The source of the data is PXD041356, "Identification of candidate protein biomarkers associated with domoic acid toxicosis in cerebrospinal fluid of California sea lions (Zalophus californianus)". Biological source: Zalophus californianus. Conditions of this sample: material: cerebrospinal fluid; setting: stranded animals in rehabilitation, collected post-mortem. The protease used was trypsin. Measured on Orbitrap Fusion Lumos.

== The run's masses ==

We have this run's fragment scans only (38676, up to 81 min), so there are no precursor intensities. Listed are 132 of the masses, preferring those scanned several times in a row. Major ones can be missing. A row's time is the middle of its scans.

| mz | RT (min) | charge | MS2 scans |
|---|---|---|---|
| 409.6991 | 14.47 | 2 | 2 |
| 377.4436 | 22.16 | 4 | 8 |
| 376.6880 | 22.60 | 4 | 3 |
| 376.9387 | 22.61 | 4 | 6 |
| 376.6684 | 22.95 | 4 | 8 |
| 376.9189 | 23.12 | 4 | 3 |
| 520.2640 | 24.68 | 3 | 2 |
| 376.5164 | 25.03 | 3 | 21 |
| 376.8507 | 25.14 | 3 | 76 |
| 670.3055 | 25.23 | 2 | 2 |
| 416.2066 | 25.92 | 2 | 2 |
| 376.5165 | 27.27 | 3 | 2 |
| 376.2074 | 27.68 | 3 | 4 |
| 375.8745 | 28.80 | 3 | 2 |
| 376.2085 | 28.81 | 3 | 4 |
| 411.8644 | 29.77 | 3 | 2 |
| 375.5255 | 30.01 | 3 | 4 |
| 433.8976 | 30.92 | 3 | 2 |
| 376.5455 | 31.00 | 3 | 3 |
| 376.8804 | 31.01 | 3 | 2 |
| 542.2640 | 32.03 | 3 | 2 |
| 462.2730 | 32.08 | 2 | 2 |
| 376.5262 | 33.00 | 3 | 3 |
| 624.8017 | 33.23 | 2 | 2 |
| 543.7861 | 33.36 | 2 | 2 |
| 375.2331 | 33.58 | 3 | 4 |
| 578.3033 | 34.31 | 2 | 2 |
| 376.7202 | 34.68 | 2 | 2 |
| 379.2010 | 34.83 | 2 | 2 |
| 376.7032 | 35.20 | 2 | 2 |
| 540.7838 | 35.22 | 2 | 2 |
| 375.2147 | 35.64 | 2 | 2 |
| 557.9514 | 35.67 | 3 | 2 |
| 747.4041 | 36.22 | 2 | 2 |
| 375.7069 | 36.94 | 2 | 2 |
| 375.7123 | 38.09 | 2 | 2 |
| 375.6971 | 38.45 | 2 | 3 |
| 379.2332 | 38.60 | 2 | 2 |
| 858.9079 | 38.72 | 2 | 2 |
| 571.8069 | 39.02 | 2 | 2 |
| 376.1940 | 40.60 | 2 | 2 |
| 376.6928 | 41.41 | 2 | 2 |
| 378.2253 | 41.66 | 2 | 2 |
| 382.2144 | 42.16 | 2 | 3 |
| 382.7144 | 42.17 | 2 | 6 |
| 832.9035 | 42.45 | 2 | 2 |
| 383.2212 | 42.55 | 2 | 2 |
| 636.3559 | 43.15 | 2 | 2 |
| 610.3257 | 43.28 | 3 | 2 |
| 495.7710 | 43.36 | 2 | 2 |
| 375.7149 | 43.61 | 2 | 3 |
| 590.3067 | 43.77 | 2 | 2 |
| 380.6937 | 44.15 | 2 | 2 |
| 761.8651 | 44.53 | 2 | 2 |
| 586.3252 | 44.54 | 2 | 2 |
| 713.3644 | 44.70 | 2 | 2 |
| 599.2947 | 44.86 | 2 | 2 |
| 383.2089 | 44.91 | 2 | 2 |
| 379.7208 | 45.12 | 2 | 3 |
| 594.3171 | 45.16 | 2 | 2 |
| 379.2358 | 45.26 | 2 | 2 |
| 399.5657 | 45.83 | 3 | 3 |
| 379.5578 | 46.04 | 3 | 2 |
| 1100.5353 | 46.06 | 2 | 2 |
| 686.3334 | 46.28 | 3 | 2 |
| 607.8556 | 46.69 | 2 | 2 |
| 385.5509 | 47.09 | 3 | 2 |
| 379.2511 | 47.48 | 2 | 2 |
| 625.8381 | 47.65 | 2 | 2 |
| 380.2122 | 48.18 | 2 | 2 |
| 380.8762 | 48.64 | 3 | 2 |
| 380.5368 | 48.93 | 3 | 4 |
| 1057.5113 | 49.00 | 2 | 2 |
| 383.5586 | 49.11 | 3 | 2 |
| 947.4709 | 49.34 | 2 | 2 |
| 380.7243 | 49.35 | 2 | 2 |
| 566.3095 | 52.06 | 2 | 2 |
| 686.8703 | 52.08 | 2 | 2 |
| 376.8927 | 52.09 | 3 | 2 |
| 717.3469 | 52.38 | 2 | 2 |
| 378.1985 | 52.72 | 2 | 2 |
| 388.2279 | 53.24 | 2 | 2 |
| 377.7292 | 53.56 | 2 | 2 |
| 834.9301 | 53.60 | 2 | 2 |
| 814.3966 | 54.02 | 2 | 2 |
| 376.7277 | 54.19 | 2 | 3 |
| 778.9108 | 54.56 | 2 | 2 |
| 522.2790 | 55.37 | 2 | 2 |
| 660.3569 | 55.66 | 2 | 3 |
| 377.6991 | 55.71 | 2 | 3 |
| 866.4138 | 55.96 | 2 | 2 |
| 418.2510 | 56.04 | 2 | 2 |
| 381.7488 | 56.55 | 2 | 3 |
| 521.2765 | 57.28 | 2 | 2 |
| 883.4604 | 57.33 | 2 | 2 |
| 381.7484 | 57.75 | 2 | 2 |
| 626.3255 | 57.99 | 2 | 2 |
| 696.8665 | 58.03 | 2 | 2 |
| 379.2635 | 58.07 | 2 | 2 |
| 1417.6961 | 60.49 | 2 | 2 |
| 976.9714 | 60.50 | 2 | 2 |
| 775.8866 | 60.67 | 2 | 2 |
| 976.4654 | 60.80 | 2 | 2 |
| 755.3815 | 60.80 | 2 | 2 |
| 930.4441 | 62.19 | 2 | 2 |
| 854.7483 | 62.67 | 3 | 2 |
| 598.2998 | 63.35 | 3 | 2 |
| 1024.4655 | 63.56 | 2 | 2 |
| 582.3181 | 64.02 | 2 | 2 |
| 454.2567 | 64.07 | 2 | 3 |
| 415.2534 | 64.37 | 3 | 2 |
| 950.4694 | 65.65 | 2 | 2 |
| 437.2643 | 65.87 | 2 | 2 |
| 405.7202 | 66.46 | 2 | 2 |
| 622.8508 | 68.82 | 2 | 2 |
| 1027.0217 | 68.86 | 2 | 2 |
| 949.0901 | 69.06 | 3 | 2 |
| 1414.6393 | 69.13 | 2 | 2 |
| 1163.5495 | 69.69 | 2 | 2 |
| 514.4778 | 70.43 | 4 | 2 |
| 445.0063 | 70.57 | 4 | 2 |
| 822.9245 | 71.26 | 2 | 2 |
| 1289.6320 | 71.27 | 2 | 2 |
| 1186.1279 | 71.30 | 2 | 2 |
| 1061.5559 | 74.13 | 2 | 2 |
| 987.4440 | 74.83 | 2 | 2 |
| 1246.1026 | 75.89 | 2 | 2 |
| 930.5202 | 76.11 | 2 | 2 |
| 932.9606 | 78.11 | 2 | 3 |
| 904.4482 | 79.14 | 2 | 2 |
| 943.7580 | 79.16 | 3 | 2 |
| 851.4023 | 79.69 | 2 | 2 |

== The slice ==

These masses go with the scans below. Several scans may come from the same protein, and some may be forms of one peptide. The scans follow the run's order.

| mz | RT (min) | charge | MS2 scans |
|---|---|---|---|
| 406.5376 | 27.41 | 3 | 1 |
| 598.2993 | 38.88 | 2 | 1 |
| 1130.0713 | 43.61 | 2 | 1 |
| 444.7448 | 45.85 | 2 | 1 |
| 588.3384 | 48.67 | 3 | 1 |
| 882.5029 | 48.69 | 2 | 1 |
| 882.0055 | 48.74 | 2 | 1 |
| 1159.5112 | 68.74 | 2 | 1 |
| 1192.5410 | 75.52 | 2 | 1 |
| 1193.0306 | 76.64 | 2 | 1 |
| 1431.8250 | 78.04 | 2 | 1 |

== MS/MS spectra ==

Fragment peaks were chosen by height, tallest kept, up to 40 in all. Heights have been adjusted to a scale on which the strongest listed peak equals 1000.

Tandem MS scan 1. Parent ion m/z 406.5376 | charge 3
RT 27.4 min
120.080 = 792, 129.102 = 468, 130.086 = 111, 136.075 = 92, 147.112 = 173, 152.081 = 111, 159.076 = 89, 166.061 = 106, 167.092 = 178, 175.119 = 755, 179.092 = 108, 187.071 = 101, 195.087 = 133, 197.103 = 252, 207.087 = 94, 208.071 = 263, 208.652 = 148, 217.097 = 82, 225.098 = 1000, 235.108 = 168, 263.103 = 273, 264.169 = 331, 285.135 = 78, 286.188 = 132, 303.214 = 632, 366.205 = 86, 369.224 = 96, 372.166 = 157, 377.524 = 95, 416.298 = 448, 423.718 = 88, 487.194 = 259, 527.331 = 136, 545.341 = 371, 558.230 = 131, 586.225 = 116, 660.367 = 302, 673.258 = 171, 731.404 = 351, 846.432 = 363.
Best candidate: SHFDADEIKR [99%]
Source protein: Calcineurin subunit B type 1 (PPP3R1, A0A6J2FA25)
Annotated peaks:
120.080 = 792 (imm. F), 129.102 = 468 (unknown), 130.086 = 111 (unknown), 136.075 = 92 (unknown), 147.112 = 173 (unknown), 152.081 = 111 (unknown), 159.076 = 89 (int DA-CO), 166.061 = 106 (unknown), 167.092 = 178 (unknown), 175.119 = 755 (y1), 179.092 = 108 (unknown), 187.071 = 101 (int DA), 195.087 = 133 (unknown), 197.103 = 252 (a2), 207.087 = 94 (b2-H2O), 208.071 = 263 (unknown), 208.652 = 148 (y3^2), 217.097 = 82 (unknown), 225.098 = 1000 (b2), 235.108 = 168 (int FD-CO), 263.103 = 273 (int FD), 264.169 = 331 (y4-H2O^2), 285.135 = 78 (int HF), 286.188 = 132 (y2-NH3), 303.214 = 632 (y2), 366.205 = 86 (y6^2), 369.224 = 96 (unknown), 372.166 = 157 (b3), 377.524 = 95 (y9^3), 416.298 = 448 (y3), 423.718 = 88 (y7^2), 487.194 = 259 (b4), 527.331 = 136 (y4-H2O), 545.341 = 371 (y4), 558.230 = 131 (b5), 586.225 = 116 (unknown), 660.367 = 302 (y5), 673.258 = 171 (b6), 731.404 = 351 (y6), 846.432 = 363 (y7).

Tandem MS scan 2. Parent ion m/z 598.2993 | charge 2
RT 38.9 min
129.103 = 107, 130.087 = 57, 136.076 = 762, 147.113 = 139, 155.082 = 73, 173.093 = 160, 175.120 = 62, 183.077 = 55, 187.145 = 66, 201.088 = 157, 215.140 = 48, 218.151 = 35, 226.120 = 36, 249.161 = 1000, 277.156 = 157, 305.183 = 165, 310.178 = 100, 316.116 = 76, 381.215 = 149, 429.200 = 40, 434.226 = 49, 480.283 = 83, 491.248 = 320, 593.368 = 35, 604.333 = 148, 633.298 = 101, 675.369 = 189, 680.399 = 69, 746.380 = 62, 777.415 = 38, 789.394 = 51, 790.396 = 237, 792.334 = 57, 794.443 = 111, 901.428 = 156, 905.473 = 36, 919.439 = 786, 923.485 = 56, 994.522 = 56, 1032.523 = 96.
Best candidate: YIEDAIGESAK [99%]
Source protein: Vesicular glutamate transporter 1 (SLC17A7, A0A6J2FAG1)
Annotated peaks:
129.103 = 107 (y1-H2O), 130.087 = 57 (y1-NH3), 136.076 = 762 (imm. Y), 147.113 = 139 (y1), 155.082 = 73 (unknown), 173.093 = 160 (unknown), 175.120 = 62 (unknown), 183.077 = 55 (unknown), 187.145 = 66 (unknown), 201.088 = 157 (unknown), 215.140 = 48 (unknown), 218.151 = 35 (y2), 226.120 = 36 (unknown), 249.161 = 1000 (a2), 277.156 = 157 (b2), 305.183 = 165 (y3), 310.178 = 100 (unknown), 316.116 = 76 (int EDA), 381.215 = 149 (unknown), 429.200 = 40 (int IEDA), 434.226 = 49 (y4), 480.283 = 83 (unknown), 491.248 = 320 (y5), 593.368 = 35 (unknown), 604.333 = 148 (y6), 633.298 = 101 (unknown), 675.369 = 189 (y7), 680.399 = 69 (unknown), 746.380 = 62 (unknown), 777.415 = 38 (unknown), 789.394 = 51 (unknown), 790.396 = 237 (y8), 792.334 = 57 (unknown), 794.443 = 111 (unknown), 901.428 = 156 (y9-H2O), 905.473 = 36 (unknown), 919.439 = 786 (y9), 923.485 = 56 (unknown), 994.522 = 56 (unknown), 1032.523 = 96 (y10).
Probable second peptide in the scan: EAAENSLVAYK/2 at m/z 597.80, with b2 201.088, y2 310.178, y3 381.215, y4 480.283, y5 593.368, y6 680.399, y7 794.443, y8 923.485, y9 994.522

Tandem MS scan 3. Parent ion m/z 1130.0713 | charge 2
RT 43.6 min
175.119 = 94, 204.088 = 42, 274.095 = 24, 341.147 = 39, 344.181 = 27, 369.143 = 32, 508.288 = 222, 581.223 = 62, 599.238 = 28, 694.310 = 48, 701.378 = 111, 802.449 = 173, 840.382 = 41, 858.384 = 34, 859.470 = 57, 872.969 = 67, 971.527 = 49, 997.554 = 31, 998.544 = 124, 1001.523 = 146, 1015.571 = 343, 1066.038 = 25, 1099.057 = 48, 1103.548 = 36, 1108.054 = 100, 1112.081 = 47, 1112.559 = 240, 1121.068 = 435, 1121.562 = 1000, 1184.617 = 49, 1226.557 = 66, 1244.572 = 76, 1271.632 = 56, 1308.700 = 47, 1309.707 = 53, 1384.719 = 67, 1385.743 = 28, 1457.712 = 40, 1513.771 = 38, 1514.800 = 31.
Best candidate: QEGAETLELSADGRPVTTQTR [90%]
Source protein: Vesicular glutamate transporter 1 (SLC17A7, A0A6J2FAG1)
Annotated peaks:
175.119 = 94 (y1), 204.088 = 42 (unknown), 274.095 = 24 (unknown), 341.147 = 39 (unknown), 344.181 = 27 (int ETL), 369.143 = 32 (b4-NH3), 508.288 = 222 (unknown), 581.223 = 62 (unknown), 599.238 = 28 (b6-NH3), 694.310 = 48 (unknown), 701.378 = 111 (y13^2), 802.449 = 173 (y7), 840.382 = 41 (b8-H2O), 858.384 = 34 (b8), 859.470 = 57 (unknown), 872.969 = 67 (y16^2), 971.527 = 49 (unknown), 997.554 = 31 (y9-H2O), 998.544 = 124 (y9-NH3), 1001.523 = 146 (y19^2), 1015.571 = 343 (y9), 1066.038 = 25 (y20^2), 1099.057 = 48 (unknown), 1103.548 = 36 (unknown), 1108.054 = 100 (unknown), 1112.081 = 47 (unknown), 1112.559 = 240 (unknown), 1121.068 = 435 (parent-H2O^2), 1121.562 = 1000 (parent-NH3^2), 1184.617 = 49 (y11-NH3), 1226.557 = 66 (b12-H2O), 1244.572 = 76 (b12), 1271.632 = 56 (y12-NH3), 1308.700 = 47 (unknown), 1309.707 = 53 (unknown), 1384.719 = 67 (y13-NH3), 1385.743 = 28 (unknown), 1457.712 = 40 (b14), 1513.771 = 38 (y14-NH3), 1514.800 = 31 (unknown).

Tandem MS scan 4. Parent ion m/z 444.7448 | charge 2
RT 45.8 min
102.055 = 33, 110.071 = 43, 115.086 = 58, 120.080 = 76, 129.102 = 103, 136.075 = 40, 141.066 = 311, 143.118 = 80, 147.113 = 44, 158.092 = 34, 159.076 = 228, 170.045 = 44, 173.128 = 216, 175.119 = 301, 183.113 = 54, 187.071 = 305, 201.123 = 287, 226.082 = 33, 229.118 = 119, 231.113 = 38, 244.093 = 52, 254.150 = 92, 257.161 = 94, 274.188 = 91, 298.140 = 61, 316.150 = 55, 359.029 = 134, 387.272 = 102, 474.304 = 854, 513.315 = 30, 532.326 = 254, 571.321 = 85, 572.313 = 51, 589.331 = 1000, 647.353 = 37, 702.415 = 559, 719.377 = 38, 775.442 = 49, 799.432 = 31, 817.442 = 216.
Best candidate: ADLDSLVR [99%]
Source protein: L-xylulose reductase (DCXR, A0A6J2FQ35)
Annotated peaks:
102.055 = 33 (unknown), 110.071 = 43 (unknown), 115.086 = 58 (unknown), 120.080 = 76 (unknown), 129.102 = 103 (unknown), 136.075 = 40 (unknown), 141.066 = 311 (unknown), 143.118 = 80 (unknown), 147.113 = 44 (unknown), 158.092 = 34 (y1-NH3), 159.076 = 228 (a2), 170.045 = 44 (unknown), 173.128 = 216 (int SL-CO), 175.119 = 301 (y1), 183.113 = 54 (int SL-H2O), 187.071 = 305 (b2), 201.123 = 287 (int SL), 226.082 = 33 (unknown), 229.118 = 119 (int DL), 231.113 = 38 (unknown), 244.093 = 52 (unknown), 254.150 = 92 (unknown), 257.161 = 94 (y2-NH3), 274.188 = 91 (y2), 298.140 = 61 (int LDS-H2O), 316.150 = 55 (int LDS), 359.029 = 134 (unknown), 387.272 = 102 (y3), 474.304 = 854 (y4), 513.315 = 30 (unknown), 532.326 = 254 (unknown), 571.321 = 85 (y5-H2O), 572.313 = 51 (unknown), 589.331 = 1000 (y5), 647.353 = 37 (unknown), 702.415 = 559 (y6), 719.377 = 38 (unknown), 775.442 = 49 (unknown), 799.432 = 31 (y7-H2O), 817.442 = 216 (y7).

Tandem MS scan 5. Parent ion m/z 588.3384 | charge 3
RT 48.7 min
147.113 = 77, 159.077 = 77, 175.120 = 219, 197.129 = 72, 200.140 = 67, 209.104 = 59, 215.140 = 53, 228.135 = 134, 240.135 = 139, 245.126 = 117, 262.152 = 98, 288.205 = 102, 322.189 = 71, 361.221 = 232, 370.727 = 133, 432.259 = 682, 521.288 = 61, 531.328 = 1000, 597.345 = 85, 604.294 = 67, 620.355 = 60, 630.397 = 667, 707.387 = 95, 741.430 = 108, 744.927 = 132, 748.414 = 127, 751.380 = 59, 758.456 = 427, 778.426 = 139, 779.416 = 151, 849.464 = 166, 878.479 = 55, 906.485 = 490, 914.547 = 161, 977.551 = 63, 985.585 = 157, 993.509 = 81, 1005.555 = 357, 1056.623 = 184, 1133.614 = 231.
Best candidate: GTVQALHAAGVQVVAVSR [99%]
Source protein: L-xylulose reductase (DCXR, A0A6J2FQ35)
Annotated peaks:
147.113 = 77 (unknown), 159.077 = 77 (b2), 175.120 = 219 (y1), 197.129 = 72 (unknown), 200.140 = 67 (int VQ-CO), 209.104 = 59 (int HA), 215.140 = 53 (unknown), 228.135 = 134 (int VQ), 240.135 = 139 (b3-H2O), 245.126 = 117 (y2-NH3), 262.152 = 98 (y2), 288.205 = 102 (unknown), 322.189 = 71 (int ALH), 361.221 = 232 (y3), 370.727 = 133 (y7-H2O^2), 432.259 = 682 (y4), 521.288 = 61 (unknown), 531.328 = 1000 (y5), 597.345 = 85 (y12^2), 604.294 = 67 (unknown), 620.355 = 60 (unknown), 630.397 = 667 (y6), 707.387 = 95 (b7), 741.430 = 108 (y7-NH3), 744.927 = 132 (y15-NH3^2), 748.414 = 127 (unknown), 751.380 = 59 (unknown), 758.456 = 427 (y7), 778.426 = 139 (b8), 779.416 = 151 (unknown), 849.464 = 166 (b9), 878.479 = 55 (unknown), 906.485 = 490 (b10), 914.547 = 161 (y9), 977.551 = 63 (unknown), 985.585 = 157 (y10), 993.509 = 81 (unknown), 1005.555 = 357 (b11), 1056.623 = 184 (y11), 1133.614 = 231 (b12).

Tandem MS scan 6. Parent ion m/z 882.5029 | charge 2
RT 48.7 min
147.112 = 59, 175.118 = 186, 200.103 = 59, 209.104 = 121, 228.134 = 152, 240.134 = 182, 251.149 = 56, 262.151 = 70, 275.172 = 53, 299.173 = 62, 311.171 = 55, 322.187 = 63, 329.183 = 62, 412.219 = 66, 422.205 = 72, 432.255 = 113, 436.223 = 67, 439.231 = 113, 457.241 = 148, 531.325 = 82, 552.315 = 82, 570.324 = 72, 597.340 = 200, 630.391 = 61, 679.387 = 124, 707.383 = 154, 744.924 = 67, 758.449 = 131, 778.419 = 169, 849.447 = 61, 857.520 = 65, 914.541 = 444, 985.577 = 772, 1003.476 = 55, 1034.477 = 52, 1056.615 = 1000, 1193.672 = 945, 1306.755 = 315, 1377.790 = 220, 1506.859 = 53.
Best candidate: GTVQALHAAGVQVVAVSR at M+1 [99%]
Source protein: L-xylulose reductase (DCXR, A0A6J2FQ35)
Annotated peaks:
147.112 = 59 (unknown), 175.118 = 186 (y1), 200.103 = 59 (int QA), 209.104 = 121 (int HA), 228.134 = 152 (int VQ), 240.134 = 182 (b3-H2O), 251.149 = 56 (int LH), 262.151 = 70 (y2), 275.172 = 53 (unknown), 299.173 = 62 (int VQA), 311.171 = 55 (int TVQ-H2O), 322.187 = 63 (int ALH), 329.183 = 62 (int TVQ), 412.219 = 66 (unknown), 422.205 = 72 (unknown), 432.255 = 113 (y4), 436.223 = 67 (unknown), 439.231 = 113 (b5-H2O), 457.241 = 148 (b5), 531.325 = 82 (y5), 552.315 = 82 (b6-H2O), 570.324 = 72 (b6), 597.340 = 200 (y12^2), 630.391 = 61 (y6), 679.387 = 124 (a7), 707.383 = 154 (b7), 744.924 = 67 (unknown), 758.449 = 131 (y7), 778.419 = 169 (b8), 849.447 = 61 (unknown), 857.520 = 65 (y8), 914.541 = 444 (y9), 985.577 = 772 (y10), 1003.476 = 55 (unknown), 1034.477 = 52 (unknown), 1056.615 = 1000 (y11), 1193.672 = 945 (y12), 1306.755 = 315 (y13), 1377.790 = 220 (y14), 1506.859 = 53 (unknown).

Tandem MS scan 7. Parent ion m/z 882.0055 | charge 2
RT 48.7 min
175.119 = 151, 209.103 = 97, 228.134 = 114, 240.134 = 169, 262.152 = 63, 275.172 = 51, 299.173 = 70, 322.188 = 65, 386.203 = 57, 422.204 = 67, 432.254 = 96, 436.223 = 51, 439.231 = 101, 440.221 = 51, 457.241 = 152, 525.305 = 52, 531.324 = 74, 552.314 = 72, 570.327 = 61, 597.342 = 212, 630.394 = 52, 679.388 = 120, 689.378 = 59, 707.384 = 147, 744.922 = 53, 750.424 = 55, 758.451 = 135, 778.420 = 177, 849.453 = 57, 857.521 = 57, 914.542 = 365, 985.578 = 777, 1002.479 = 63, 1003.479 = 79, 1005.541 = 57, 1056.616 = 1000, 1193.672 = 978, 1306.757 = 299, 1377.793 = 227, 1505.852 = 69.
Same neutral mass as scan 5, in a different charge state and at about the same time. Shared peaks include that scan's y4, y5, y6, y7, y9, y10, y11 and y12^2.
Best candidate: GTVQALHAAGVQVVAVSR [99%]
Source protein: L-xylulose reductase (DCXR, A0A6J2FQ35)
Annotated peaks:
175.119 = 151 (y1), 209.103 = 97 (int HA), 228.134 = 114 (int VQ), 240.134 = 169 (b3-H2O), 262.152 = 63 (y2), 275.172 = 51 (unknown), 299.173 = 70 (int VQA), 322.188 = 65 (int ALH), 386.203 = 57 (b4), 422.204 = 67 (unknown), 432.254 = 96 (y4), 436.223 = 51 (unknown), 439.231 = 101 (b5-H2O), 440.221 = 51 (unknown), 457.241 = 152 (b5), 525.305 = 52 (unknown), 531.324 = 74 (y5), 552.314 = 72 (b6-H2O), 570.327 = 61 (b6), 597.342 = 212 (y12^2), 630.394 = 52 (y6), 679.388 = 120 (a7), 689.378 = 59 (b7-H2O), 707.384 = 147 (b7), 744.922 = 53 (y15-NH3^2), 750.424 = 55 (a8), 758.451 = 135 (y7), 778.420 = 177 (b8), 849.453 = 57 (b9), 857.521 = 57 (y8), 914.542 = 365 (y9), 985.578 = 777 (y10), 1002.479 = 63 (unknown), 1003.479 = 79 (unknown), 1005.541 = 57 (b11), 1056.616 = 1000 (y11), 1193.672 = 978 (y12), 1306.757 = 299 (y13), 1377.793 = 227 (y14), 1505.852 = 69 (y15).

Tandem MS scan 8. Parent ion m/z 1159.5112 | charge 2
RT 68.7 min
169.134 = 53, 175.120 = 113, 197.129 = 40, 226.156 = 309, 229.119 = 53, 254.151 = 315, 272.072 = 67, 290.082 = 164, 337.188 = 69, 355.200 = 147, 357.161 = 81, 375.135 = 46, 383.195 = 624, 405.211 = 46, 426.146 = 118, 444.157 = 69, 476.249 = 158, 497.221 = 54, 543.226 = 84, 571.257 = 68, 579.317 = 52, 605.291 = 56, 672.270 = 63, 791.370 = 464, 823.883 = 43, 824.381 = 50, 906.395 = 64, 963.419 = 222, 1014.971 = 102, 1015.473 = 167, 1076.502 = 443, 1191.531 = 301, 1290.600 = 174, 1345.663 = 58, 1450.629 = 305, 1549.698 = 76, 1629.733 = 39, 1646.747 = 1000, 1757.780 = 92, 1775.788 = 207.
Best candidate: EC(cam)PGVEPVC(cam)VDLGDWEATER [99%]
Source protein: L-xylulose reductase (DCXR, A0A6J2FQ35)
Annotated peaks:
169.134 = 53 (int PV-CO), 175.120 = 113 (y1), 197.129 = 40 (int PV), 226.156 = 309 (unknown), 229.119 = 53 (int VE), 254.151 = 315 (int PGV), 272.072 = 67 (b2-H2O), 290.082 = 164 (b2), 337.188 = 69 (unknown), 355.200 = 147 (unknown), 357.161 = 81 (int PVC(cam)), 375.135 = 46 (int C(cam)VD), 383.195 = 624 (int PGVE), 405.211 = 46 (y3), 426.146 = 118 (b4-H2O), 444.157 = 69 (b4), 476.249 = 158 (y4), 497.221 = 54 (unknown), 543.226 = 84 (b5), 571.257 = 68 (int PVC(cam)VD), 579.317 = 52 (int PGVEPV), 605.291 = 56 (y5), 672.270 = 63 (b6), 791.370 = 464 (y6), 823.883 = 43 (y14^2), 824.381 = 50 (y14^2 M+1), 906.395 = 64 (y7), 963.419 = 222 (y8), 1014.971 = 102 (y18^2), 1015.473 = 167 (y18^2 M+1), 1076.502 = 443 (y9), 1191.531 = 301 (y10), 1290.600 = 174 (y11), 1345.663 = 58 (unknown), 1450.629 = 305 (y12), 1549.698 = 76 (y13), 1629.733 = 39 (y14-NH3), 1646.747 = 1000 (y14), 1757.780 = 92 (y15-H2O), 1775.788 = 207 (y15).

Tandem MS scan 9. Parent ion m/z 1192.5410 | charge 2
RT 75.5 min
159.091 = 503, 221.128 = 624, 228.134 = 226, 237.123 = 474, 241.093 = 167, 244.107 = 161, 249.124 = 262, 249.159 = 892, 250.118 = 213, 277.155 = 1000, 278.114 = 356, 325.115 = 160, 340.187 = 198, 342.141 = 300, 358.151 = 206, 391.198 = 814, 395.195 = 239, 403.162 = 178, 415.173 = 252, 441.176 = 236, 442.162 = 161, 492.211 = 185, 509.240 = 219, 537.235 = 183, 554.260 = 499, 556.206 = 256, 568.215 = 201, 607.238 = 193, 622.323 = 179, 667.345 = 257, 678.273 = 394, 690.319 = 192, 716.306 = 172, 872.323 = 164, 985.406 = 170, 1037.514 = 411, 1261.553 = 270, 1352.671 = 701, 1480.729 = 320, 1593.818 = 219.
Best candidate: IYINYYDMNAANVGWNGSTFA [60%]
Source protein: Macrophage migration inhibitory factor (MIF, A0A6J2BM68), if the peptide is right
Annotated peaks:
159.091 = 503 (imm. W), 221.128 = 624 (unknown), 228.134 = 226 (unknown), 237.123 = 474 (y2), 241.093 = 167 (unknown), 244.107 = 161 (unknown), 249.124 = 262 (unknown), 249.159 = 892 (a2), 250.118 = 213 (unknown), 277.155 = 1000 (b2), 278.114 = 356 (unknown), 325.115 = 160 (unknown), 340.187 = 198 (unknown), 342.141 = 300 (unknown), 358.151 = 206 (int GWN), 391.198 = 814 (int YIN), 395.195 = 239 (unknown), 403.162 = 178 (unknown), 415.173 = 252 (int GWNG), 441.176 = 236 (int NYY), 442.162 = 161 (int YYD), 492.211 = 185 (unknown), 509.240 = 219 (unknown), 537.235 = 183 (unknown), 554.260 = 499 (int YINY), 556.206 = 256 (int NYYD), 568.215 = 201 (unknown), 607.238 = 193 (unknown), 622.323 = 179 (unknown), 667.345 = 257 (b5), 678.273 = 394 (unknown), 690.319 = 192 (unknown), 716.306 = 172 (unknown), 872.323 = 164 (unknown), 985.406 = 170 (unknown), 1037.514 = 411 (unknown), 1261.553 = 270 (b10), 1352.671 = 701 (unknown), 1480.729 = 320 (unknown), 1593.818 = 219 (unknown).

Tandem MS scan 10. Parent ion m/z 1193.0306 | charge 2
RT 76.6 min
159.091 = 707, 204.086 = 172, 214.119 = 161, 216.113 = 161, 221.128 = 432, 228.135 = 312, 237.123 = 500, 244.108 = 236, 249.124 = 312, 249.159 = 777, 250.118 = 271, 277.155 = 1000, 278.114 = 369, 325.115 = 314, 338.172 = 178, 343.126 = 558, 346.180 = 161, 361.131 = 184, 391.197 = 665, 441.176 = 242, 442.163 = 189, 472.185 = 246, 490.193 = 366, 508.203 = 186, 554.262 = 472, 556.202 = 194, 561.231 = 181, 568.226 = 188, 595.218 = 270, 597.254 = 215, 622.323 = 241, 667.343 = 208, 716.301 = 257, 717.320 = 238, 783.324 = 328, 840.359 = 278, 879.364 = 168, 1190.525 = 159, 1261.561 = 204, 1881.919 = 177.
Best candidate: IYINYYDMNAANVGWN(deam)GSTFA [85%]
Source protein: Macrophage migration inhibitory factor (MIF, A0A6J2BM68)
Annotated peaks:
159.091 = 707 (imm. W), 204.086 = 172 (unknown), 214.119 = 161 (unknown), 216.113 = 161 (unknown), 221.128 = 432 (unknown), 228.135 = 312 (unknown), 237.123 = 500 (y2), 244.108 = 236 (unknown), 249.124 = 312 (unknown), 249.159 = 777 (a2), 250.118 = 271 (unknown), 277.155 = 1000 (b2), 278.114 = 369 (unknown), 325.115 = 314 (unknown), 338.172 = 178 (y3), 343.126 = 558 (unknown), 346.180 = 161 (unknown), 361.131 = 184 (unknown), 391.197 = 665 (int YIN), 441.176 = 242 (int NYY), 442.163 = 189 (int YYD), 472.185 = 246 (unknown), 490.193 = 366 (unknown), 508.203 = 186 (unknown), 554.262 = 472 (int YINY), 556.202 = 194 (int NYYD), 561.231 = 181 (unknown), 568.226 = 188 (unknown), 595.218 = 270 (unknown), 597.254 = 215 (y6), 622.323 = 241 (unknown), 667.343 = 208 (b5), 716.301 = 257 (unknown), 717.320 = 238 (unknown), 783.324 = 328 (y7), 840.359 = 278 (y8), 879.364 = 168 (unknown), 1190.525 = 159 (b9), 1261.561 = 204 (b10), 1881.919 = 177 (unknown).

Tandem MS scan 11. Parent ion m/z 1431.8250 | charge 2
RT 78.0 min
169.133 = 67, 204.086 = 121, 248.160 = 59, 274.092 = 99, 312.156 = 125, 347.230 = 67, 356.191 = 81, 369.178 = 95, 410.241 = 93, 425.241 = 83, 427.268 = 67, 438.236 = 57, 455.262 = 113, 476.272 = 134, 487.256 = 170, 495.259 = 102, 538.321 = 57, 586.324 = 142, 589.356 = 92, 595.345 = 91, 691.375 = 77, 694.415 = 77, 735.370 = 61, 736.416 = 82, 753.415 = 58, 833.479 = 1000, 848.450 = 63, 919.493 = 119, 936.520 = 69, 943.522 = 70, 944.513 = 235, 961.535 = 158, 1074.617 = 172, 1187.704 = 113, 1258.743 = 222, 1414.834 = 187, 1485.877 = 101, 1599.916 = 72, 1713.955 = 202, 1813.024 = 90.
Best candidate: ALGNVGPVDLLVNNAGVALLQPFLEVTK at M+1 [90%]
Source protein: L-xylulose reductase (DCXR, A0A6J2FQ35)
Annotated peaks:
169.133 = 67 (unknown), 204.086 = 121 (unknown), 248.160 = 59 (y2), 274.092 = 99 (unknown), 312.156 = 125 (int PVD), 347.230 = 67 (y3), 356.191 = 81 (b4), 369.178 = 95 (int GPVD), 410.241 = 93 (unknown), 425.241 = 83 (int PVDL), 427.268 = 67 (a5), 438.236 = 57 (b5-NH3), 455.262 = 113 (b5), 476.272 = 134 (y4), 487.256 = 170 (int PFLE), 495.259 = 102 (b6-NH3), 538.321 = 57 (int PVDLL), 586.324 = 142 (int PFLEV), 589.356 = 92 (y5), 595.345 = 91 (unknown), 691.375 = 77 (b8-NH3), 694.415 = 77 (unknown), 735.370 = 61 (unknown), 736.416 = 82 (unknown), 753.415 = 58 (unknown), 833.479 = 1000 (y7), 848.450 = 63 (unknown), 919.493 = 119 (b10-NH3), 936.520 = 69 (b10), 943.522 = 70 (y8-H2O), 944.513 = 235 (y8-NH3), 961.535 = 158 (y8), 1074.617 = 172 (y9), 1187.704 = 113 (y10), 1258.743 = 222 (y11), 1414.834 = 187 (y13), 1485.877 = 101 (y14), 1599.916 = 72 (y15), 1713.955 = 202 (y16), 1813.024 = 90 (y17).

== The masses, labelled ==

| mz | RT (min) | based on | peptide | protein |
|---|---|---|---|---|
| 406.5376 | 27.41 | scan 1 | SHFDADEIKR | PPP3R1 |
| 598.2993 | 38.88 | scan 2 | YIEDAIGESAK | SLC17A7 |
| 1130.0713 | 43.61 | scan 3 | QEGAETLELSADGRPVTTQTR | SLC17A7 |
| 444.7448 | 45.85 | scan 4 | ADLDSLVR | DCXR |
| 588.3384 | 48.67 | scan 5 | GTVQALHAAGVQVVAVSR | DCXR |
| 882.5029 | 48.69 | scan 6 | GTVQALHAAGVQVVAVSR at M+1 | DCXR |
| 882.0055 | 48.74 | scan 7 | GTVQALHAAGVQVVAVSR | DCXR |
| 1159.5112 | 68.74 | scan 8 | EC(cam)PGVEPVC(cam)VDLGDWEATER | DCXR |
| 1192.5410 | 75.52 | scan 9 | IYINYYDMNAANVGWNGSTFA (uncertain) | MIF, if the peptide is right |
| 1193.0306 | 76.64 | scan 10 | IYINYYDMNAANVGWN(deam)GSTFA | MIF |
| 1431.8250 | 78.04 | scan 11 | ALGNVGPVDLLVNNAGVALLQPFLEVTK at M+1 | DCXR |

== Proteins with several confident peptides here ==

- Scans 2 and 3: 2 peptides of Vesicular glutamate transporter 1 (SLC17A7, A0A6J2FAG1). These scans cover residues 27-47 and 273-283 of its 560 residues.
- Scans 4, 5, 6, 7, 8 and 11: 4 peptides of L-xylulose reductase (DCXR, A0A6J2FQ35). These scans cover residues 22-39 and 42-97 of its 244 residues.